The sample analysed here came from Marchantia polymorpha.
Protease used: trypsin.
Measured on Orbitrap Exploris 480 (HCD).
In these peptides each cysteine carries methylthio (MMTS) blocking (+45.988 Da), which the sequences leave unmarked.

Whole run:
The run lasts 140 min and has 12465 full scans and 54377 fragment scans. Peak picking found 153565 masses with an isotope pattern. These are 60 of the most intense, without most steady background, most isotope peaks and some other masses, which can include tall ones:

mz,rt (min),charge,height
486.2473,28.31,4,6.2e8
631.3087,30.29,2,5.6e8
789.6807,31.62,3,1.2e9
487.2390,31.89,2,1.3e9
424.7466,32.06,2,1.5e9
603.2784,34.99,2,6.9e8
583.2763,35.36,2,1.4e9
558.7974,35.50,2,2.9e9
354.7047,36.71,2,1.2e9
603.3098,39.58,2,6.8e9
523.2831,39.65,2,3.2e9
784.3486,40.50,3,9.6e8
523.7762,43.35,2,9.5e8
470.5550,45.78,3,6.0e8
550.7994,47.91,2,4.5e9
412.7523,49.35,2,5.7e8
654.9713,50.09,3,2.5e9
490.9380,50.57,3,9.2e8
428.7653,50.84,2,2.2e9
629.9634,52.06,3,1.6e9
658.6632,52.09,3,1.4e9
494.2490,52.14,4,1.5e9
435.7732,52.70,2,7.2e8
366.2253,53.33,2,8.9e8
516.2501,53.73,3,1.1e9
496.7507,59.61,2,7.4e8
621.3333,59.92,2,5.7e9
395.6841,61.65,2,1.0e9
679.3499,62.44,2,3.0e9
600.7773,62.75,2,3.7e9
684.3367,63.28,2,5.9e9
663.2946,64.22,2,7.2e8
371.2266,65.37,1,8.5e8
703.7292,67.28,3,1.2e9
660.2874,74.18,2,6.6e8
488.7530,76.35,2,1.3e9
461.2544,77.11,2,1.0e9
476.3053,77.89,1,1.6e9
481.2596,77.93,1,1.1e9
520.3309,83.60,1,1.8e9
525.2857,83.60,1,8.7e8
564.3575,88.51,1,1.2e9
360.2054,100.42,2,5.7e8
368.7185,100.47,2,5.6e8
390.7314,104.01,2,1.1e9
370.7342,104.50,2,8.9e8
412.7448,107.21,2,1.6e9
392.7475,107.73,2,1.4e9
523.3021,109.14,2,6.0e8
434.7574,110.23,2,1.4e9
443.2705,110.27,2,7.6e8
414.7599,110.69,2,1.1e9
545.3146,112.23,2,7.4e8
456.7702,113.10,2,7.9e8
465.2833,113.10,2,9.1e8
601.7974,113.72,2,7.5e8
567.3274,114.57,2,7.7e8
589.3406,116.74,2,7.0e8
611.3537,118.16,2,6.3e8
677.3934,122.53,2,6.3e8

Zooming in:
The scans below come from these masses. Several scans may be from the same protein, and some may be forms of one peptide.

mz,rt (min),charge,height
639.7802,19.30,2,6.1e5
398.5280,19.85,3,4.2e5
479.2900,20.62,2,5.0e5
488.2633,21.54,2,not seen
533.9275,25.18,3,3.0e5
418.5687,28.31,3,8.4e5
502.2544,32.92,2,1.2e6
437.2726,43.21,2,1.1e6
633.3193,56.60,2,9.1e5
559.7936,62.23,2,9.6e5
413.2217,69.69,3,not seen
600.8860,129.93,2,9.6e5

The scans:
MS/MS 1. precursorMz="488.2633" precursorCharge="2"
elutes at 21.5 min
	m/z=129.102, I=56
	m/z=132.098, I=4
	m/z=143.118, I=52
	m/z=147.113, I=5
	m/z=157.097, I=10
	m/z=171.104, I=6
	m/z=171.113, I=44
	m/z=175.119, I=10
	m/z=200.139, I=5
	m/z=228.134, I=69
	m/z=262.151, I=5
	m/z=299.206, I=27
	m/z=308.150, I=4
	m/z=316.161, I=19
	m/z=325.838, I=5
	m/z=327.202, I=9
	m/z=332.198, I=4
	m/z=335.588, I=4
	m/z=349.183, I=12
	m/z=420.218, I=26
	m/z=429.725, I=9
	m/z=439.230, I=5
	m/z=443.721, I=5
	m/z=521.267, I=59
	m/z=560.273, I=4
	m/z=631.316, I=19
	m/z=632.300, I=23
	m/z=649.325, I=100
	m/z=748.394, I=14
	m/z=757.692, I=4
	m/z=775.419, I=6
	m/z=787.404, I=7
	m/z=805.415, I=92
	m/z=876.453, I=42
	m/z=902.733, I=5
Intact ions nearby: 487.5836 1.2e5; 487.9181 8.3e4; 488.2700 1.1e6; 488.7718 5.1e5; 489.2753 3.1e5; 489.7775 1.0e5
Annotation: {"int(GV-CO)": 129.102, "a(2)": 143.118, "int(GV)": 157.097, "b(2)": 171.113, "y(1)": 175.119, "a(3)": 200.139, "b(3)": 228.134, "y(2)": 262.151, "a(4)": 299.206, "y(6)-H2O++": 316.161, "b(4)": 327.202, "y(3)": 349.183, "y(4)": 420.218, "y(9)-H2O++": 429.725, "y(5)": 521.267, "y(6)-H2O": 631.316, "y(6)-NH3": 632.300, "y(6)": 649.325, "y(7)": 748.394, "y(8)-H2O": 787.404, "y(8)": 805.415, "y(9)": 876.453}
First choice: VAGVQTASSR - confident

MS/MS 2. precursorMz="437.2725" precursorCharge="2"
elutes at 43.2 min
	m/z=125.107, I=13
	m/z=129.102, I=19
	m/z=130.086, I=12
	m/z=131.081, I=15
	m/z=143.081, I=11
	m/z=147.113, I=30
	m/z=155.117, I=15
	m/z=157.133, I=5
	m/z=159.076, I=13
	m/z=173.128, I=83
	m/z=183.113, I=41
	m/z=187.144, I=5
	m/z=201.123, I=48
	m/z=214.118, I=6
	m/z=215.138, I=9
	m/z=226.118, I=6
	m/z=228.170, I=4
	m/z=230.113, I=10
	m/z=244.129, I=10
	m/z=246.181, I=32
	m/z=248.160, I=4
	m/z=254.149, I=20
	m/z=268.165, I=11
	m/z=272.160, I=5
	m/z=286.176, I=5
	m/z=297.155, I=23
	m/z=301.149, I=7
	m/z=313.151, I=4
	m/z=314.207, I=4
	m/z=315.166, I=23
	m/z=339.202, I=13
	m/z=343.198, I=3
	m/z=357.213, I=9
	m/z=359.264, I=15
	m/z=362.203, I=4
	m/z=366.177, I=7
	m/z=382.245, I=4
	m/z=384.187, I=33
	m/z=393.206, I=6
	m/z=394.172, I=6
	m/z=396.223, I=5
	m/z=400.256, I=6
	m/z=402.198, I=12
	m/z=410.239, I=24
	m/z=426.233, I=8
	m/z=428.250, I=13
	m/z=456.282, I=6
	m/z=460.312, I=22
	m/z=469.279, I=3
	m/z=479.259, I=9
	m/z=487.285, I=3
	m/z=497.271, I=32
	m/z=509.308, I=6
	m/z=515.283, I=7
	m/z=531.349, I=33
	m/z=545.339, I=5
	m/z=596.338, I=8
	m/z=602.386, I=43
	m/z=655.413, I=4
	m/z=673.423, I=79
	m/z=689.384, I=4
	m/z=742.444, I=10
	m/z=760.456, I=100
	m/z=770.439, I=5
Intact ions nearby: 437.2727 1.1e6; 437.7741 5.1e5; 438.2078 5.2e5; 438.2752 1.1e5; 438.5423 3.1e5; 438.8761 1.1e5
Annotation: {"y(1)-H2O": 129.102, "y(1)-NH3": 130.086, "int(SA-CO)": 131.081, "int(AA)": 143.081, "y(1)": 147.113, "int(SA)": 159.076, "a(2)": 173.128, "b(2)-H2O": 183.113, "int(TI-CO)": 187.144, "b(2)": 201.123, "int(AAA)": 214.118, "int(TI)": 215.138, "int(AAT-H2O)": 226.118, "y(2)-H2O": 228.170, "int(SAA)": 230.113, "int(AAT)": 244.129, "y(2)": 246.181, "b(3)-H2O": 254.149, "int(ATI-H2O)": 268.165, "b(3)": 272.160, "int(ATI)": 286.176, "int(SAAA)": 301.149, "int(TIV)": 314.207, "int(AAAT)": 315.166, "b(4)": 343.198, "int(AATI)": 357.213, "y(3)": 359.264, "b(5)-H2O": 396.223, "y(4)": 460.312, "a(6)": 487.285, "b(6)-H2O": 497.271, "b(6)": 515.283, "y(5)": 531.349, "y(6)": 602.386, "y(7)-H2O": 655.413, "y(7)": 673.423, "y(8)-H2O": 742.444, "y(8)": 760.456}
First choice: LSAAATIVK - confident

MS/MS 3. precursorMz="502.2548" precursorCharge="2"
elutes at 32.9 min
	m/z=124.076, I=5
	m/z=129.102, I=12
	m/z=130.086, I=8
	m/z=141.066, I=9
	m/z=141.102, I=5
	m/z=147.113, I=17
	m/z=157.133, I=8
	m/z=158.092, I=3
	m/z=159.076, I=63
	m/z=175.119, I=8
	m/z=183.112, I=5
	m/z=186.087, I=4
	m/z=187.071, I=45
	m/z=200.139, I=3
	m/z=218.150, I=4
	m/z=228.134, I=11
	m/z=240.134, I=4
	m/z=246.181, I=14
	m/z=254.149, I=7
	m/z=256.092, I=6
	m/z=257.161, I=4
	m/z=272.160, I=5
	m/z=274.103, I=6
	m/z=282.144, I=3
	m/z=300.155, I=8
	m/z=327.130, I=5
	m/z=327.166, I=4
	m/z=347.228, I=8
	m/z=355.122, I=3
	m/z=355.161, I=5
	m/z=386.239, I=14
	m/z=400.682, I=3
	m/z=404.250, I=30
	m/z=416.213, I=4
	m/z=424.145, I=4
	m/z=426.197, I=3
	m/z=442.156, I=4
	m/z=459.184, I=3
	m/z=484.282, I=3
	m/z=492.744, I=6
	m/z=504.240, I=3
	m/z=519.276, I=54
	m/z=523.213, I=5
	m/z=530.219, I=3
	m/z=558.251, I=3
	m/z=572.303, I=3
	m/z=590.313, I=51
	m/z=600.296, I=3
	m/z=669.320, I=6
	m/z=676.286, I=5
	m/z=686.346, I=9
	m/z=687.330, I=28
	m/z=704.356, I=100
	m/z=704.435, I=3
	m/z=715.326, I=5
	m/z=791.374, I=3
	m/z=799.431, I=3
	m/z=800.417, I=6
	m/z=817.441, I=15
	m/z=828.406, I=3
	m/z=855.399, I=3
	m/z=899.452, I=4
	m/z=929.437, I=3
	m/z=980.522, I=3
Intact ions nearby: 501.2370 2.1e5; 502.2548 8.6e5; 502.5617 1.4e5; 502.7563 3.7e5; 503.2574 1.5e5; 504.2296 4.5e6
Annotation: {"y(1)-H2O": 129.102, "y(1)-NH3": 130.086, "y(1)": 147.113, "int(NA-CO)": 158.092, "a(2)": 159.076, "int(NA)": 186.087, "b(2)": 187.071, "int(IN-CO)": 200.139, "int(IN)": 228.134, "y(2)": 246.181, "int(N(deam)GT-H2O)": 256.092, "a(3)": 272.160, "int(N(deam)GT)": 274.103, "b(3)-H2O": 282.144, "b(3)": 300.155, "y(3)": 347.228, "y(4)-H2O": 386.239, "y(4)": 404.250, "y(5)": 519.276, "y(6)-H2O": 572.303, "y(6)": 590.313, "y(7)-H2O": 686.346, "y(7)-NH3": 687.330, "y(7)": 704.356, "y(8)-H2O": 799.431, "y(8)-NH3": 800.417, "y(8)": 817.441}
First choice: DAINAN(deam)GTVK - confident

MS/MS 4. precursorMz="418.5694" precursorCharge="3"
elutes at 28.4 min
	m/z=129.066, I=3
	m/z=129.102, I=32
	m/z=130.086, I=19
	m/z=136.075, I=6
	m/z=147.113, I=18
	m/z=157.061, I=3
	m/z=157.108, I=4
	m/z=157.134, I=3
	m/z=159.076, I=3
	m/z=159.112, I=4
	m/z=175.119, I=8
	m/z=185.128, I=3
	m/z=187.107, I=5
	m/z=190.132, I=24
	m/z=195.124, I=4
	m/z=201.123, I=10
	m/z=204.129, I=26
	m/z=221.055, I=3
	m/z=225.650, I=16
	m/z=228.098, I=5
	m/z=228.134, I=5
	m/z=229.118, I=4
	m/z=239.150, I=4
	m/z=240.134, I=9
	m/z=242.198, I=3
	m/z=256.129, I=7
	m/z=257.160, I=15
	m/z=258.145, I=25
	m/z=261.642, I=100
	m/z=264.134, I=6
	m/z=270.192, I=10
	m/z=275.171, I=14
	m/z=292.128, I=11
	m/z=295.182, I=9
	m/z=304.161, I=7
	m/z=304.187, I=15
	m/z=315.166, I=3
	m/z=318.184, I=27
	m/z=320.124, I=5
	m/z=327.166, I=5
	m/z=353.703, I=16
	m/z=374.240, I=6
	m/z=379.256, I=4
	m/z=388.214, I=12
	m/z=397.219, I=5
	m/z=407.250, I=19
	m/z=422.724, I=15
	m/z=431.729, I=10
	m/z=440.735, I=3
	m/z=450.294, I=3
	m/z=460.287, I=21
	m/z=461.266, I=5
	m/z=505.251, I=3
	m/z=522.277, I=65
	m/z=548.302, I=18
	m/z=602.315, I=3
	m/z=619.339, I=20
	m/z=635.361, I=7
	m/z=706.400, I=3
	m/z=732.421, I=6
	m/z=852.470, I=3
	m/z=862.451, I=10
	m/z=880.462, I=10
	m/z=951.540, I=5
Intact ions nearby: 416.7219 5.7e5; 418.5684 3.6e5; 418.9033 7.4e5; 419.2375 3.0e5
Annotation: {"y(1)-H2O": 129.102, "y(1)-NH3": 130.086, "y(1)": 147.113, "int(LA-CO)": 157.134, "int(AS)": 159.076, "int(SV-CO)": 159.112, "int(LA)": 185.128, "int(SV)": 187.107, "b(3)-H2O++": 195.124, "int(DL-CO)": 201.123, "b(3)++": 204.129, "int(VQ)": 228.134, "int(DL)": 229.118, "a(2)": 242.198, "y(2)-H2O": 257.160, "y(2)-NH3": 258.145, "b(4)++": 261.642, "b(2)": 270.192, "y(2)": 275.171, "int(SVQ)": 315.166, "b(5)++": 318.184, "b(6)++": 353.703, "y(3)": 374.240, "a(3)": 379.256, "b(7)-H2O++": 388.214, "b(7)++": 397.219, "b(3)": 407.250, "b(8)-H2O++": 431.729, "b(8)++": 440.735, "b(4)-NH3": 505.251, "b(4)": 522.277, "y(5)": 548.302, "y(6)-NH3": 602.315, "y(6)": 619.339, "b(5)": 635.361, "b(6)": 706.400, "y(7)": 732.421, "a(8)": 852.470, "b(8)-H2O": 862.451, "b(8)": 880.462}
First choice: RLHDLASSVQK - confident

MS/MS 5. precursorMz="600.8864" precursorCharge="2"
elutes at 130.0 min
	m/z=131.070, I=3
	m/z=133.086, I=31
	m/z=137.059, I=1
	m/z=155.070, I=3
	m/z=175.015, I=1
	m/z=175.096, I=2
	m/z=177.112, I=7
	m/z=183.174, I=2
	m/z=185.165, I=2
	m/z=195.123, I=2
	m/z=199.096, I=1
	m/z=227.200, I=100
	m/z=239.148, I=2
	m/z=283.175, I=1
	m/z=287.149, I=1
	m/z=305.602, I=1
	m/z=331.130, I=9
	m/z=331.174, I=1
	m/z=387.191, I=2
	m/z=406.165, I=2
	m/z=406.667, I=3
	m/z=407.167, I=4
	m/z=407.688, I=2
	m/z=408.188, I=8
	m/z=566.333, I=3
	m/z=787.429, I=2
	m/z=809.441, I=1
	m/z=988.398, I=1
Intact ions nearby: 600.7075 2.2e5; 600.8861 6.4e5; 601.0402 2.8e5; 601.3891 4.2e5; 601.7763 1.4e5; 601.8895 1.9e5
Annotation: nothing assigned
First choice: unknown

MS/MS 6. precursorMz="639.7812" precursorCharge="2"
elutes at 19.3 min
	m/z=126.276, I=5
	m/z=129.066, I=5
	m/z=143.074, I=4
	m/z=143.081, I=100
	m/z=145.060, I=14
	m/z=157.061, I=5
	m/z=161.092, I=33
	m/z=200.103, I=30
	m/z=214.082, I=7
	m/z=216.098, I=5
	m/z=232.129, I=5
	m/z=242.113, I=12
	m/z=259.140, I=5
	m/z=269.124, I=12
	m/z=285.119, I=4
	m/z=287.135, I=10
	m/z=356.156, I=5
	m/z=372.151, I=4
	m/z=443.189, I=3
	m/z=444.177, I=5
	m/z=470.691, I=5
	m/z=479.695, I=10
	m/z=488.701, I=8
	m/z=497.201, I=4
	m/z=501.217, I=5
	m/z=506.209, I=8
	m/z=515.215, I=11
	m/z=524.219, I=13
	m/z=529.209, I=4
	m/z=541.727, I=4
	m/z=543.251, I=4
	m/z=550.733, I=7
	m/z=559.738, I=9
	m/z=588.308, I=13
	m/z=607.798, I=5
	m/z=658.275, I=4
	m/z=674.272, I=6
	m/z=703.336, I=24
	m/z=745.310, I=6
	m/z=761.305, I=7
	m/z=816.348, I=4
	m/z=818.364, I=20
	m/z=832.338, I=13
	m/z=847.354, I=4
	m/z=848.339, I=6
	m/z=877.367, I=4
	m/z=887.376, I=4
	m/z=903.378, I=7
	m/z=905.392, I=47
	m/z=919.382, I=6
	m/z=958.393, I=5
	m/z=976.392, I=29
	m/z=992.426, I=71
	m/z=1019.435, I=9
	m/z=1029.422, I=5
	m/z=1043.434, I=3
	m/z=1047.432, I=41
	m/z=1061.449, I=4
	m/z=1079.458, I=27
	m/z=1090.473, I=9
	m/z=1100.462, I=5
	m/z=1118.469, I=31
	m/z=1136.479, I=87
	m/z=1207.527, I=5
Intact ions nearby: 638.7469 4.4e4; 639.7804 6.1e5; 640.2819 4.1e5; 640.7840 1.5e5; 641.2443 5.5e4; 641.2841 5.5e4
Annotation: {"int(AG)": 129.066, "b(2)": 143.081, "int(GS)": 145.060, "y(2)": 161.092, "b(3)": 200.103, "int(AGS)": 216.098, "y(3)": 232.129, "a(4)": 259.140, "b(4)-H2O": 269.124, "b(4)": 287.135, "b(5)-H2O": 356.156, "b(6)-H2O": 443.189, "b(11)-H2O++": 515.215, "b(11)++": 524.219, "b(12)-H2O++": 550.733, "b(12)++": 559.738, "y(6)": 588.308, "y(7)": 703.336, "y(8)": 818.364, "b(9)": 847.354, "y(9)-H2O": 887.376, "y(9)": 905.392, "y(10)": 992.426, "a(11)": 1019.435, "b(11)-H2O": 1029.422, "b(11)": 1047.432, "y(11)-H2O": 1061.449, "y(11)": 1079.458, "a(12)": 1090.473, "b(12)-H2O": 1100.462, "b(12)": 1118.469, "y(12)": 1136.479, "y(13)": 1207.527}
First choice: AAGSSSDDRAEAAA - fairly confident

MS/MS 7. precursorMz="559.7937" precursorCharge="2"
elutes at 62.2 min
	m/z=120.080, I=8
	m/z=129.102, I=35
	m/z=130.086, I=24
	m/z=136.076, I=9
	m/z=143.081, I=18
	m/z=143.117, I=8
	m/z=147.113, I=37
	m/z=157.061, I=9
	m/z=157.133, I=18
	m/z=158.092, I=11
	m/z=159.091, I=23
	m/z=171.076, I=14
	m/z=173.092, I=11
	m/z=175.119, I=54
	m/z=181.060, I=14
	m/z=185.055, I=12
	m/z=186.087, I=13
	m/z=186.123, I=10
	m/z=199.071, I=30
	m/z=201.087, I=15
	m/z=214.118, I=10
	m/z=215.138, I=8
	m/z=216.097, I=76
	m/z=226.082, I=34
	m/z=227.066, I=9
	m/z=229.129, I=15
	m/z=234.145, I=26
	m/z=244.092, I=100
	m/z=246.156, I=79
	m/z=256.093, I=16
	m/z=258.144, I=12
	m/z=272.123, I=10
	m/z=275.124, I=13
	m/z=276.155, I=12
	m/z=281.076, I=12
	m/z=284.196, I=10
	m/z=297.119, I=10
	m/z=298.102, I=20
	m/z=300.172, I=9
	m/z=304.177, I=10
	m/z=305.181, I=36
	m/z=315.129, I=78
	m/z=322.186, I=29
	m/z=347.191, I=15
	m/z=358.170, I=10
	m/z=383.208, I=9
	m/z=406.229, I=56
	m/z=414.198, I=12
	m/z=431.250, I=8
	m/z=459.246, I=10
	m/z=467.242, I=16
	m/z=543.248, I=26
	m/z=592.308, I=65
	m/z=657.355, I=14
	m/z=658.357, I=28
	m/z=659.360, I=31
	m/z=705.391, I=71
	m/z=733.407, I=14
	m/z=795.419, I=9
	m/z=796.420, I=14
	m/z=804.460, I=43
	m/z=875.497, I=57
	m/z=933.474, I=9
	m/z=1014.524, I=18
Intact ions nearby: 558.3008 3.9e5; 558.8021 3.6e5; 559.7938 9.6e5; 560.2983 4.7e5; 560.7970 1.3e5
Annotation: {"y(1)-H2O": 129.102, "y(1)-NH3": 130.086, "y(1)": 147.113, "imm(W)": 159.091, "int(TA)": 173.092, "int(EA)": 201.087, "a(2)": 216.097, "b(2)-H2O": 226.082, "b(2)-NH3": 227.066, "y(2)": 234.145, "b(2)": 244.092, "int(AVL)": 284.196, "b(3)-H2O": 297.119, "b(3)-NH3": 298.102, "int(LW)": 300.172, "y(3)": 305.181, "b(3)": 315.129, "y(4)": 406.229, "b(4)": 414.198, "y(5)": 592.308, "y(6)": 705.391, "y(7)": 804.460, "y(8)": 875.497}
First choice: NEAVLWTASK - confident

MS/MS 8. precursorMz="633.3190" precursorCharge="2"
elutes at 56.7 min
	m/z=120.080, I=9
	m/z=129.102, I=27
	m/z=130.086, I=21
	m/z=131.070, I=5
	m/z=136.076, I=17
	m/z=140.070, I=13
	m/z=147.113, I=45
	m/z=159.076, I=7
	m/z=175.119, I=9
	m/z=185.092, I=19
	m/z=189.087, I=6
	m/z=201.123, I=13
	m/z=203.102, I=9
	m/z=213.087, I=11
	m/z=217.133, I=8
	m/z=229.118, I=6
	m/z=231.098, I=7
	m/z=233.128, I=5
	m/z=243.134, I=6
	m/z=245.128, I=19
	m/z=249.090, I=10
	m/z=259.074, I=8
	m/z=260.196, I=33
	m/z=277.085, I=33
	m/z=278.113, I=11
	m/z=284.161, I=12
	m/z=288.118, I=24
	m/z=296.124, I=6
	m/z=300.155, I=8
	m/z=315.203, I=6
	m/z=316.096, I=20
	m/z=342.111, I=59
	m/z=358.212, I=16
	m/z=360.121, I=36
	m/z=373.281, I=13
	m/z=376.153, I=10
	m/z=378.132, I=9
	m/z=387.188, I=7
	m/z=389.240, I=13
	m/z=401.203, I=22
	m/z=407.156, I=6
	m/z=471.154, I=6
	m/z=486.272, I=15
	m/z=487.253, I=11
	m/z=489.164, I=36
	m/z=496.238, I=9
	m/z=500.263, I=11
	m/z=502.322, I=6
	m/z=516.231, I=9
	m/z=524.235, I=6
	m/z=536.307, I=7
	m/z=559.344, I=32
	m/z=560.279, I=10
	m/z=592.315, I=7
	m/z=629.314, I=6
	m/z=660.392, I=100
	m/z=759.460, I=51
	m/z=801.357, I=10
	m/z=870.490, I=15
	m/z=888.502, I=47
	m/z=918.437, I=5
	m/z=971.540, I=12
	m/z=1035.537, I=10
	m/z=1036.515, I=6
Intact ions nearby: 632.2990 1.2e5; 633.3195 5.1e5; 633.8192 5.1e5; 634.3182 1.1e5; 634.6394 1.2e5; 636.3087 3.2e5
Annotation: {"y(1)-H2O": 129.102, "y(1)-NH3": 130.086, "y(1)": 147.113, "int(TG)": 159.076, "int(VT)": 201.123, "a(2)": 203.102, "b(2)-H2O": 213.087, "int(EV)": 229.118, "b(2)": 231.098, "int(EI)": 243.134, "int(TM(ox))": 249.090, "int(M(ox)E-H2O)": 259.074, "y(2)": 260.196, "int(M(ox)E)": 277.085, "int(TGE)": 288.118, "int(GEI)": 300.155, "b(3)-H2O": 360.121, "y(3)": 373.281, "int(M(ox)EV)": 376.153, "b(3)": 378.132, "int(EVTG)": 387.188, "int(TGEI)": 401.203, "b(4)-H2O": 489.164, "y(4)": 502.322, "y(5)": 559.344, "y(10)-NH3++": 560.279, "y(6)": 660.392, "y(7)": 759.460, "y(8)-H2O": 870.490, "y(8)": 888.502, "y(9)-CH4SO": 971.540, "y(9)": 1035.537}
First choice: ETM(ox)EVTGEILK - confident

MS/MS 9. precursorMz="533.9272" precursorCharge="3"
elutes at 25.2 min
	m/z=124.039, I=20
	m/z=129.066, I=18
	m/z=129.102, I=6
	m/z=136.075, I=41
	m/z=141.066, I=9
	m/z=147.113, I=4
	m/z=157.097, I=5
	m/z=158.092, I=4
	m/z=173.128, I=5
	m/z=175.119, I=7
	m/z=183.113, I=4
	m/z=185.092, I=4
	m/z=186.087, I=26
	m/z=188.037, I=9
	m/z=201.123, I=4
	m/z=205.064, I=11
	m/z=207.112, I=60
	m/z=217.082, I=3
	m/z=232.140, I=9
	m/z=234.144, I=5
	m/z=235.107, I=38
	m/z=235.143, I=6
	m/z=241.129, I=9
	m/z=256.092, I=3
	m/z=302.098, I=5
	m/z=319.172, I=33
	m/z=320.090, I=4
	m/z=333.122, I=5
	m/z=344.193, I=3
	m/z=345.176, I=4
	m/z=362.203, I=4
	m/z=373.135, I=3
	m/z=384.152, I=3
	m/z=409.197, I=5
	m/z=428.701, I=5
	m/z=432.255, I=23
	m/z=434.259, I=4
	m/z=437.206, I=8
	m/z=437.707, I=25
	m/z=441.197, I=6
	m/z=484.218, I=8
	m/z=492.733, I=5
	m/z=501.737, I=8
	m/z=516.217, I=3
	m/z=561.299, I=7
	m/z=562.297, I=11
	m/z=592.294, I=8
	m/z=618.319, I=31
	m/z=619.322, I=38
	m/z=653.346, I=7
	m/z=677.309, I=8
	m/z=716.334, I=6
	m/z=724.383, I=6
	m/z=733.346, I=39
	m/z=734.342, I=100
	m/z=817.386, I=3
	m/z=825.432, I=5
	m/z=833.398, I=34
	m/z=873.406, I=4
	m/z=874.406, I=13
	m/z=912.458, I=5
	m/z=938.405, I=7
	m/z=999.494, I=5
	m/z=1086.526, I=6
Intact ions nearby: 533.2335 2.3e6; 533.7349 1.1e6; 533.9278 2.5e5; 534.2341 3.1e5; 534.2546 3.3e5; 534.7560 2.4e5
Annotation: {"y(1)-NH3": 158.092, "a(2)": 173.128, "y(1)": 175.119, "b(2)-H2O": 183.113, "b(2)": 201.123, "y(12)++": 592.294, "y(6)": 653.346, "y(7)": 724.383, "y(8)": 825.432, "y(9)": 912.458, "y(10)": 999.494, "y(11)": 1086.526}
First choice: LSESPSSSTAAQAHAR - fairly confident

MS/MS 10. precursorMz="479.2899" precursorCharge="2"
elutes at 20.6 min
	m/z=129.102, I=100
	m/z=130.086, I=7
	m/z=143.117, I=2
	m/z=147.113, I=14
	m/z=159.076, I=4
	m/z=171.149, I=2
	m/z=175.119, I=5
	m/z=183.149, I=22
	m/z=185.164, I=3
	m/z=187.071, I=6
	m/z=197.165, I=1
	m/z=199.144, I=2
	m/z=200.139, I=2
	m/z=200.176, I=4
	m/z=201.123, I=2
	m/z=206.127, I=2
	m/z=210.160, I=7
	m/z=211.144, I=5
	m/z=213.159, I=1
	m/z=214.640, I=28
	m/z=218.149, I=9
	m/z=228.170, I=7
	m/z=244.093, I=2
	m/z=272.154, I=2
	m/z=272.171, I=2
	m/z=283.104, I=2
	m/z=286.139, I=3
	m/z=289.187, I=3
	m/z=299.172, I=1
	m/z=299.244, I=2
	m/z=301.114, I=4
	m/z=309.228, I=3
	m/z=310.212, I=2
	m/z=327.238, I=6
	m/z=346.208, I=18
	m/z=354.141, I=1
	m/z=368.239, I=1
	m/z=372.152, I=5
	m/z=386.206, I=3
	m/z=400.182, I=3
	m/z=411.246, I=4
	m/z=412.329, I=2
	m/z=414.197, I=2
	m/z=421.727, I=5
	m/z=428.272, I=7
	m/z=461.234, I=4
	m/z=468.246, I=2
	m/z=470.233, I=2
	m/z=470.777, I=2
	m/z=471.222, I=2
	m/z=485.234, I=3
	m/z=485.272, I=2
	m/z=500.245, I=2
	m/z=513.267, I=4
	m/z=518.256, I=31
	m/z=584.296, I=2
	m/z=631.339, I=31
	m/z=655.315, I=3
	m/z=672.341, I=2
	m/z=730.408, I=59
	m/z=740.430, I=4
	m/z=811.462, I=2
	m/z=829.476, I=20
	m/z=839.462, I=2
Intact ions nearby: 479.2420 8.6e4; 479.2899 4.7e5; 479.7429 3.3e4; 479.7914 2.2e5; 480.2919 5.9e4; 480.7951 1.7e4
Annotation: {"y(1)-H2O": 129.102, "y(1)-NH3": 130.086, "y(1)": 147.113, "int(VV-CO)": 171.149, "int(VI-CO)": 185.164, "int(VV)": 199.144, "y(2)-H2O": 200.139, "a(2)": 200.176, "y(2)-NH3": 201.123, "b(2)-H2O": 210.160, "b(2)-NH3": 211.144, "int(VI)": 213.159, "y(2)": 218.149, "b(2)": 228.170, "int(DGA)": 244.093, "int(IGD)": 286.139, "y(3)": 289.187, "a(3)": 299.244, "int(GDGA)": 301.114, "b(3)-H2O": 309.228, "b(3)-NH3": 310.212, "b(3)": 327.238, "y(4)": 346.208, "y(5)": 461.234, "p-NH3++": 470.777, "y(6)-H2O": 500.245, "y(6)": 518.256, "y(7)": 631.339, "y(8)": 730.408, "b(8)": 740.430, "b(9)": 811.462, "y(9)": 829.476}
First choice: KVVIGDGAAK - confident

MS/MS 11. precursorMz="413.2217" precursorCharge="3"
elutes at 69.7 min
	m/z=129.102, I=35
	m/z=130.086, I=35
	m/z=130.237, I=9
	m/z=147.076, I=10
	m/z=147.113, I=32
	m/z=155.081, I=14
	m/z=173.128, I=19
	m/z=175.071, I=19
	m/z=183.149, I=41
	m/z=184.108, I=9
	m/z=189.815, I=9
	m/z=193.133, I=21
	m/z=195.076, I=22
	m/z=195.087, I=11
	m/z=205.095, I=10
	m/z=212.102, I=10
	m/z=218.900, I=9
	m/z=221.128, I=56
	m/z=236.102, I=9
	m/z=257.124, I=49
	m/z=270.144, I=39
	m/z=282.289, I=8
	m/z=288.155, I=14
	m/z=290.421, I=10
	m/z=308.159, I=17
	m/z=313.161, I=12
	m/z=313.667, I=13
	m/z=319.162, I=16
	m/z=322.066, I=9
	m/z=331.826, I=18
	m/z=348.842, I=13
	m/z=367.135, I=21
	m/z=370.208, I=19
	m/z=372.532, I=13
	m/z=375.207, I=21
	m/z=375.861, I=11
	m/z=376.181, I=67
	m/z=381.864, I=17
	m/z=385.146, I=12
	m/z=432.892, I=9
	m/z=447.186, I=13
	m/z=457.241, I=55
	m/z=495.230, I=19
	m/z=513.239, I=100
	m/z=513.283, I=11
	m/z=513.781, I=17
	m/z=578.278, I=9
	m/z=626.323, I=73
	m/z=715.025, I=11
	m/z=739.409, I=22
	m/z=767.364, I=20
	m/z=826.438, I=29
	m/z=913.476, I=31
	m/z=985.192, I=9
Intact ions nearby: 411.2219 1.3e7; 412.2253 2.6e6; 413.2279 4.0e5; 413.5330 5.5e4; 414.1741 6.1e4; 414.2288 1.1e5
Annotation: {"y(1)-H2O": 129.102, "y(1)-NH3": 130.086, "int(SS-CO)": 147.076, "y(1)": 147.113, "int(SS)": 175.071, "a(2)": 184.108, "b(2)-NH3": 195.076, "int(HG)": 195.087, "b(2)": 212.102, "y(5)++": 257.124, "int(LSS-H2O)": 270.144, "int(LSS)": 288.155, "b(3)-NH3": 308.159, "y(6)++": 313.667, "y(3)": 319.162, "int(HGGD)": 367.135, "y(7)++": 370.208, "y(11)+++": 375.207, "y(4)": 376.181, "y(9)++": 457.241, "y(5)-H2O": 495.230, "y(5)": 513.239, "y(10)++": 513.781, "y(6)": 626.323, "y(7)": 739.409, "y(8)": 826.438, "y(9)": 913.476}
First choice: NPLSSLLHGGDK - confident

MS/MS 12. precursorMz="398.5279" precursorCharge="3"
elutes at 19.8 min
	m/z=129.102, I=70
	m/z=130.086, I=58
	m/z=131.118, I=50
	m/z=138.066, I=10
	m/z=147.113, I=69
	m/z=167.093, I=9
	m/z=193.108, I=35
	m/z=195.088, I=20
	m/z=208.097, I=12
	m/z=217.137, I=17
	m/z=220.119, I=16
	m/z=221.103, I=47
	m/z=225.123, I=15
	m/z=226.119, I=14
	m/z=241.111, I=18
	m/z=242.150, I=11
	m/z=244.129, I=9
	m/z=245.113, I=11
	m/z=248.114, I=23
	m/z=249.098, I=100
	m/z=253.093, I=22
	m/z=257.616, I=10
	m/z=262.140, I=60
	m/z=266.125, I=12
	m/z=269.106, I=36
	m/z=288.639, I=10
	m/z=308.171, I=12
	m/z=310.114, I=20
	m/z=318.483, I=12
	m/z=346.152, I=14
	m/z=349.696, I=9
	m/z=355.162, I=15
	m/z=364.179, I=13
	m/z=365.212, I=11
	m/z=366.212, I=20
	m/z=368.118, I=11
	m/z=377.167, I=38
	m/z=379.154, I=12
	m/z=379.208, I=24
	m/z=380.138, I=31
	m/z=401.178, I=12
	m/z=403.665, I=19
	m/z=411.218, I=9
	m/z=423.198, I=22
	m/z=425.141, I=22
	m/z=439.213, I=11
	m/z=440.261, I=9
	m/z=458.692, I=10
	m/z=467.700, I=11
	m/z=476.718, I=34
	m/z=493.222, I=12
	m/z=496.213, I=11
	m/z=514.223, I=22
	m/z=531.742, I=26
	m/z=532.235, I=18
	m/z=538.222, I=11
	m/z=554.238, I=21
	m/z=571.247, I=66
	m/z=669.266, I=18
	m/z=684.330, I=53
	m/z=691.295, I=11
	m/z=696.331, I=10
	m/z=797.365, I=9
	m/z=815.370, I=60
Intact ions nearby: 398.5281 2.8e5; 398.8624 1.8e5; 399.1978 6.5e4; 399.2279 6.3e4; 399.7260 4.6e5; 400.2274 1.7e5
Annotation: {"y(1)-H2O": 129.102, "y(1)-NH3": 130.086, "y(1)": 147.113, "int(GH-CO)": 167.093, "int(GH)": 195.088, "b(2)-NH3": 225.123, "int(HM-CO)": 241.111, "b(2)": 242.150, "y(2)-H2O": 244.129, "y(2)-NH3": 245.113, "int(HD)": 253.093, "y(4)++": 257.616, "y(2)": 262.140, "int(QH)": 266.125, "int(HM)": 269.106, "int(LGH)": 308.171, "int(GHD)": 310.114, "int(HDD)": 368.118, "y(3)": 377.167, "b(3)": 379.208, "int(LGHD)": 423.198, "int(GHDD)": 425.141, "int(HMLG)": 439.213, "y(8)++": 476.718, "b(4)-NH3": 493.222, "y(4)-H2O": 496.213, "y(4)": 514.223, "y(9)-H2O++": 531.742, "y(9)-NH3++": 532.235, "y(5)": 571.247, "y(6)": 684.330, "y(7)-H2O": 797.365, "y(7)": 815.370}
First choice: IQHMLGHDDK - confident

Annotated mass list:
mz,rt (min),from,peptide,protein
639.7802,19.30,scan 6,AAGSSSDDRAEAAA,Iron-sulfur cluster assembly protein (A0A176W4R6)
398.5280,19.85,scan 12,IQHMLGHDDK,Dehydrin (A0A2R6WVA7)
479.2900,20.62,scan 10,KVVIGDGAAK,JmjC domain-containing protein (A0AAF6AXR5)
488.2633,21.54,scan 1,VAGVQTASSR,JmjC domain-containing protein (A0AAF6AXR5)
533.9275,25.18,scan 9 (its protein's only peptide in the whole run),LSESPSSSTAAQAHAR,Mediator complex subunit 15 KIX domain-containing protein (A0A176VEU0) (rests on one peptide)
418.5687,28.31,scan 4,RLHDLASSVQK,START domain-containing protein (A0A176VHR0)
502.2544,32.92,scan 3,DAINAN(deam)GTVK,START domain-containing protein (A0A176VHR0)
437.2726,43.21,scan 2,LSAAATIVK,START domain-containing protein (A0A176VHR0)
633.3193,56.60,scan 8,ETM(ox)EVTGEILK,Uncharacterized protein (A0A176WQB0)
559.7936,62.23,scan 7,NEAVLWTASK,Uncharacterized protein (A0A176WQB0)
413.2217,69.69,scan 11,NPLSSLLHGGDK,Dehydrin (A0A2R6WVA7)
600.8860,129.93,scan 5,no label,-

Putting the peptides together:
- Scans 1 and 10: 2 peptides of JmjC domain-containing protein (Mp_3g05610, A0AAF6AXR5). These scans cover residues 93-102 and 175-184 of its 1128 residues.
- Scans 2, 3 and 4: 3 peptides of START domain-containing protein (AXG93_3818s1050, A0A176VHR0). These scans cover residues 599-608 and 697-716 of its 958 residues.
- Scans 7 and 8: 2 peptides of Uncharacterized protein (AXG93_3472s1210, A0A176WQB0). These scans cover residues 36-46 and 130-139 of its 331 residues.
- Scans 11 and 12: 2 peptides of Dehydrin (MARPO_0055s0056, A0A2R6WVA7). These scans cover residues 8-17 and 37-48 of its 95 residues.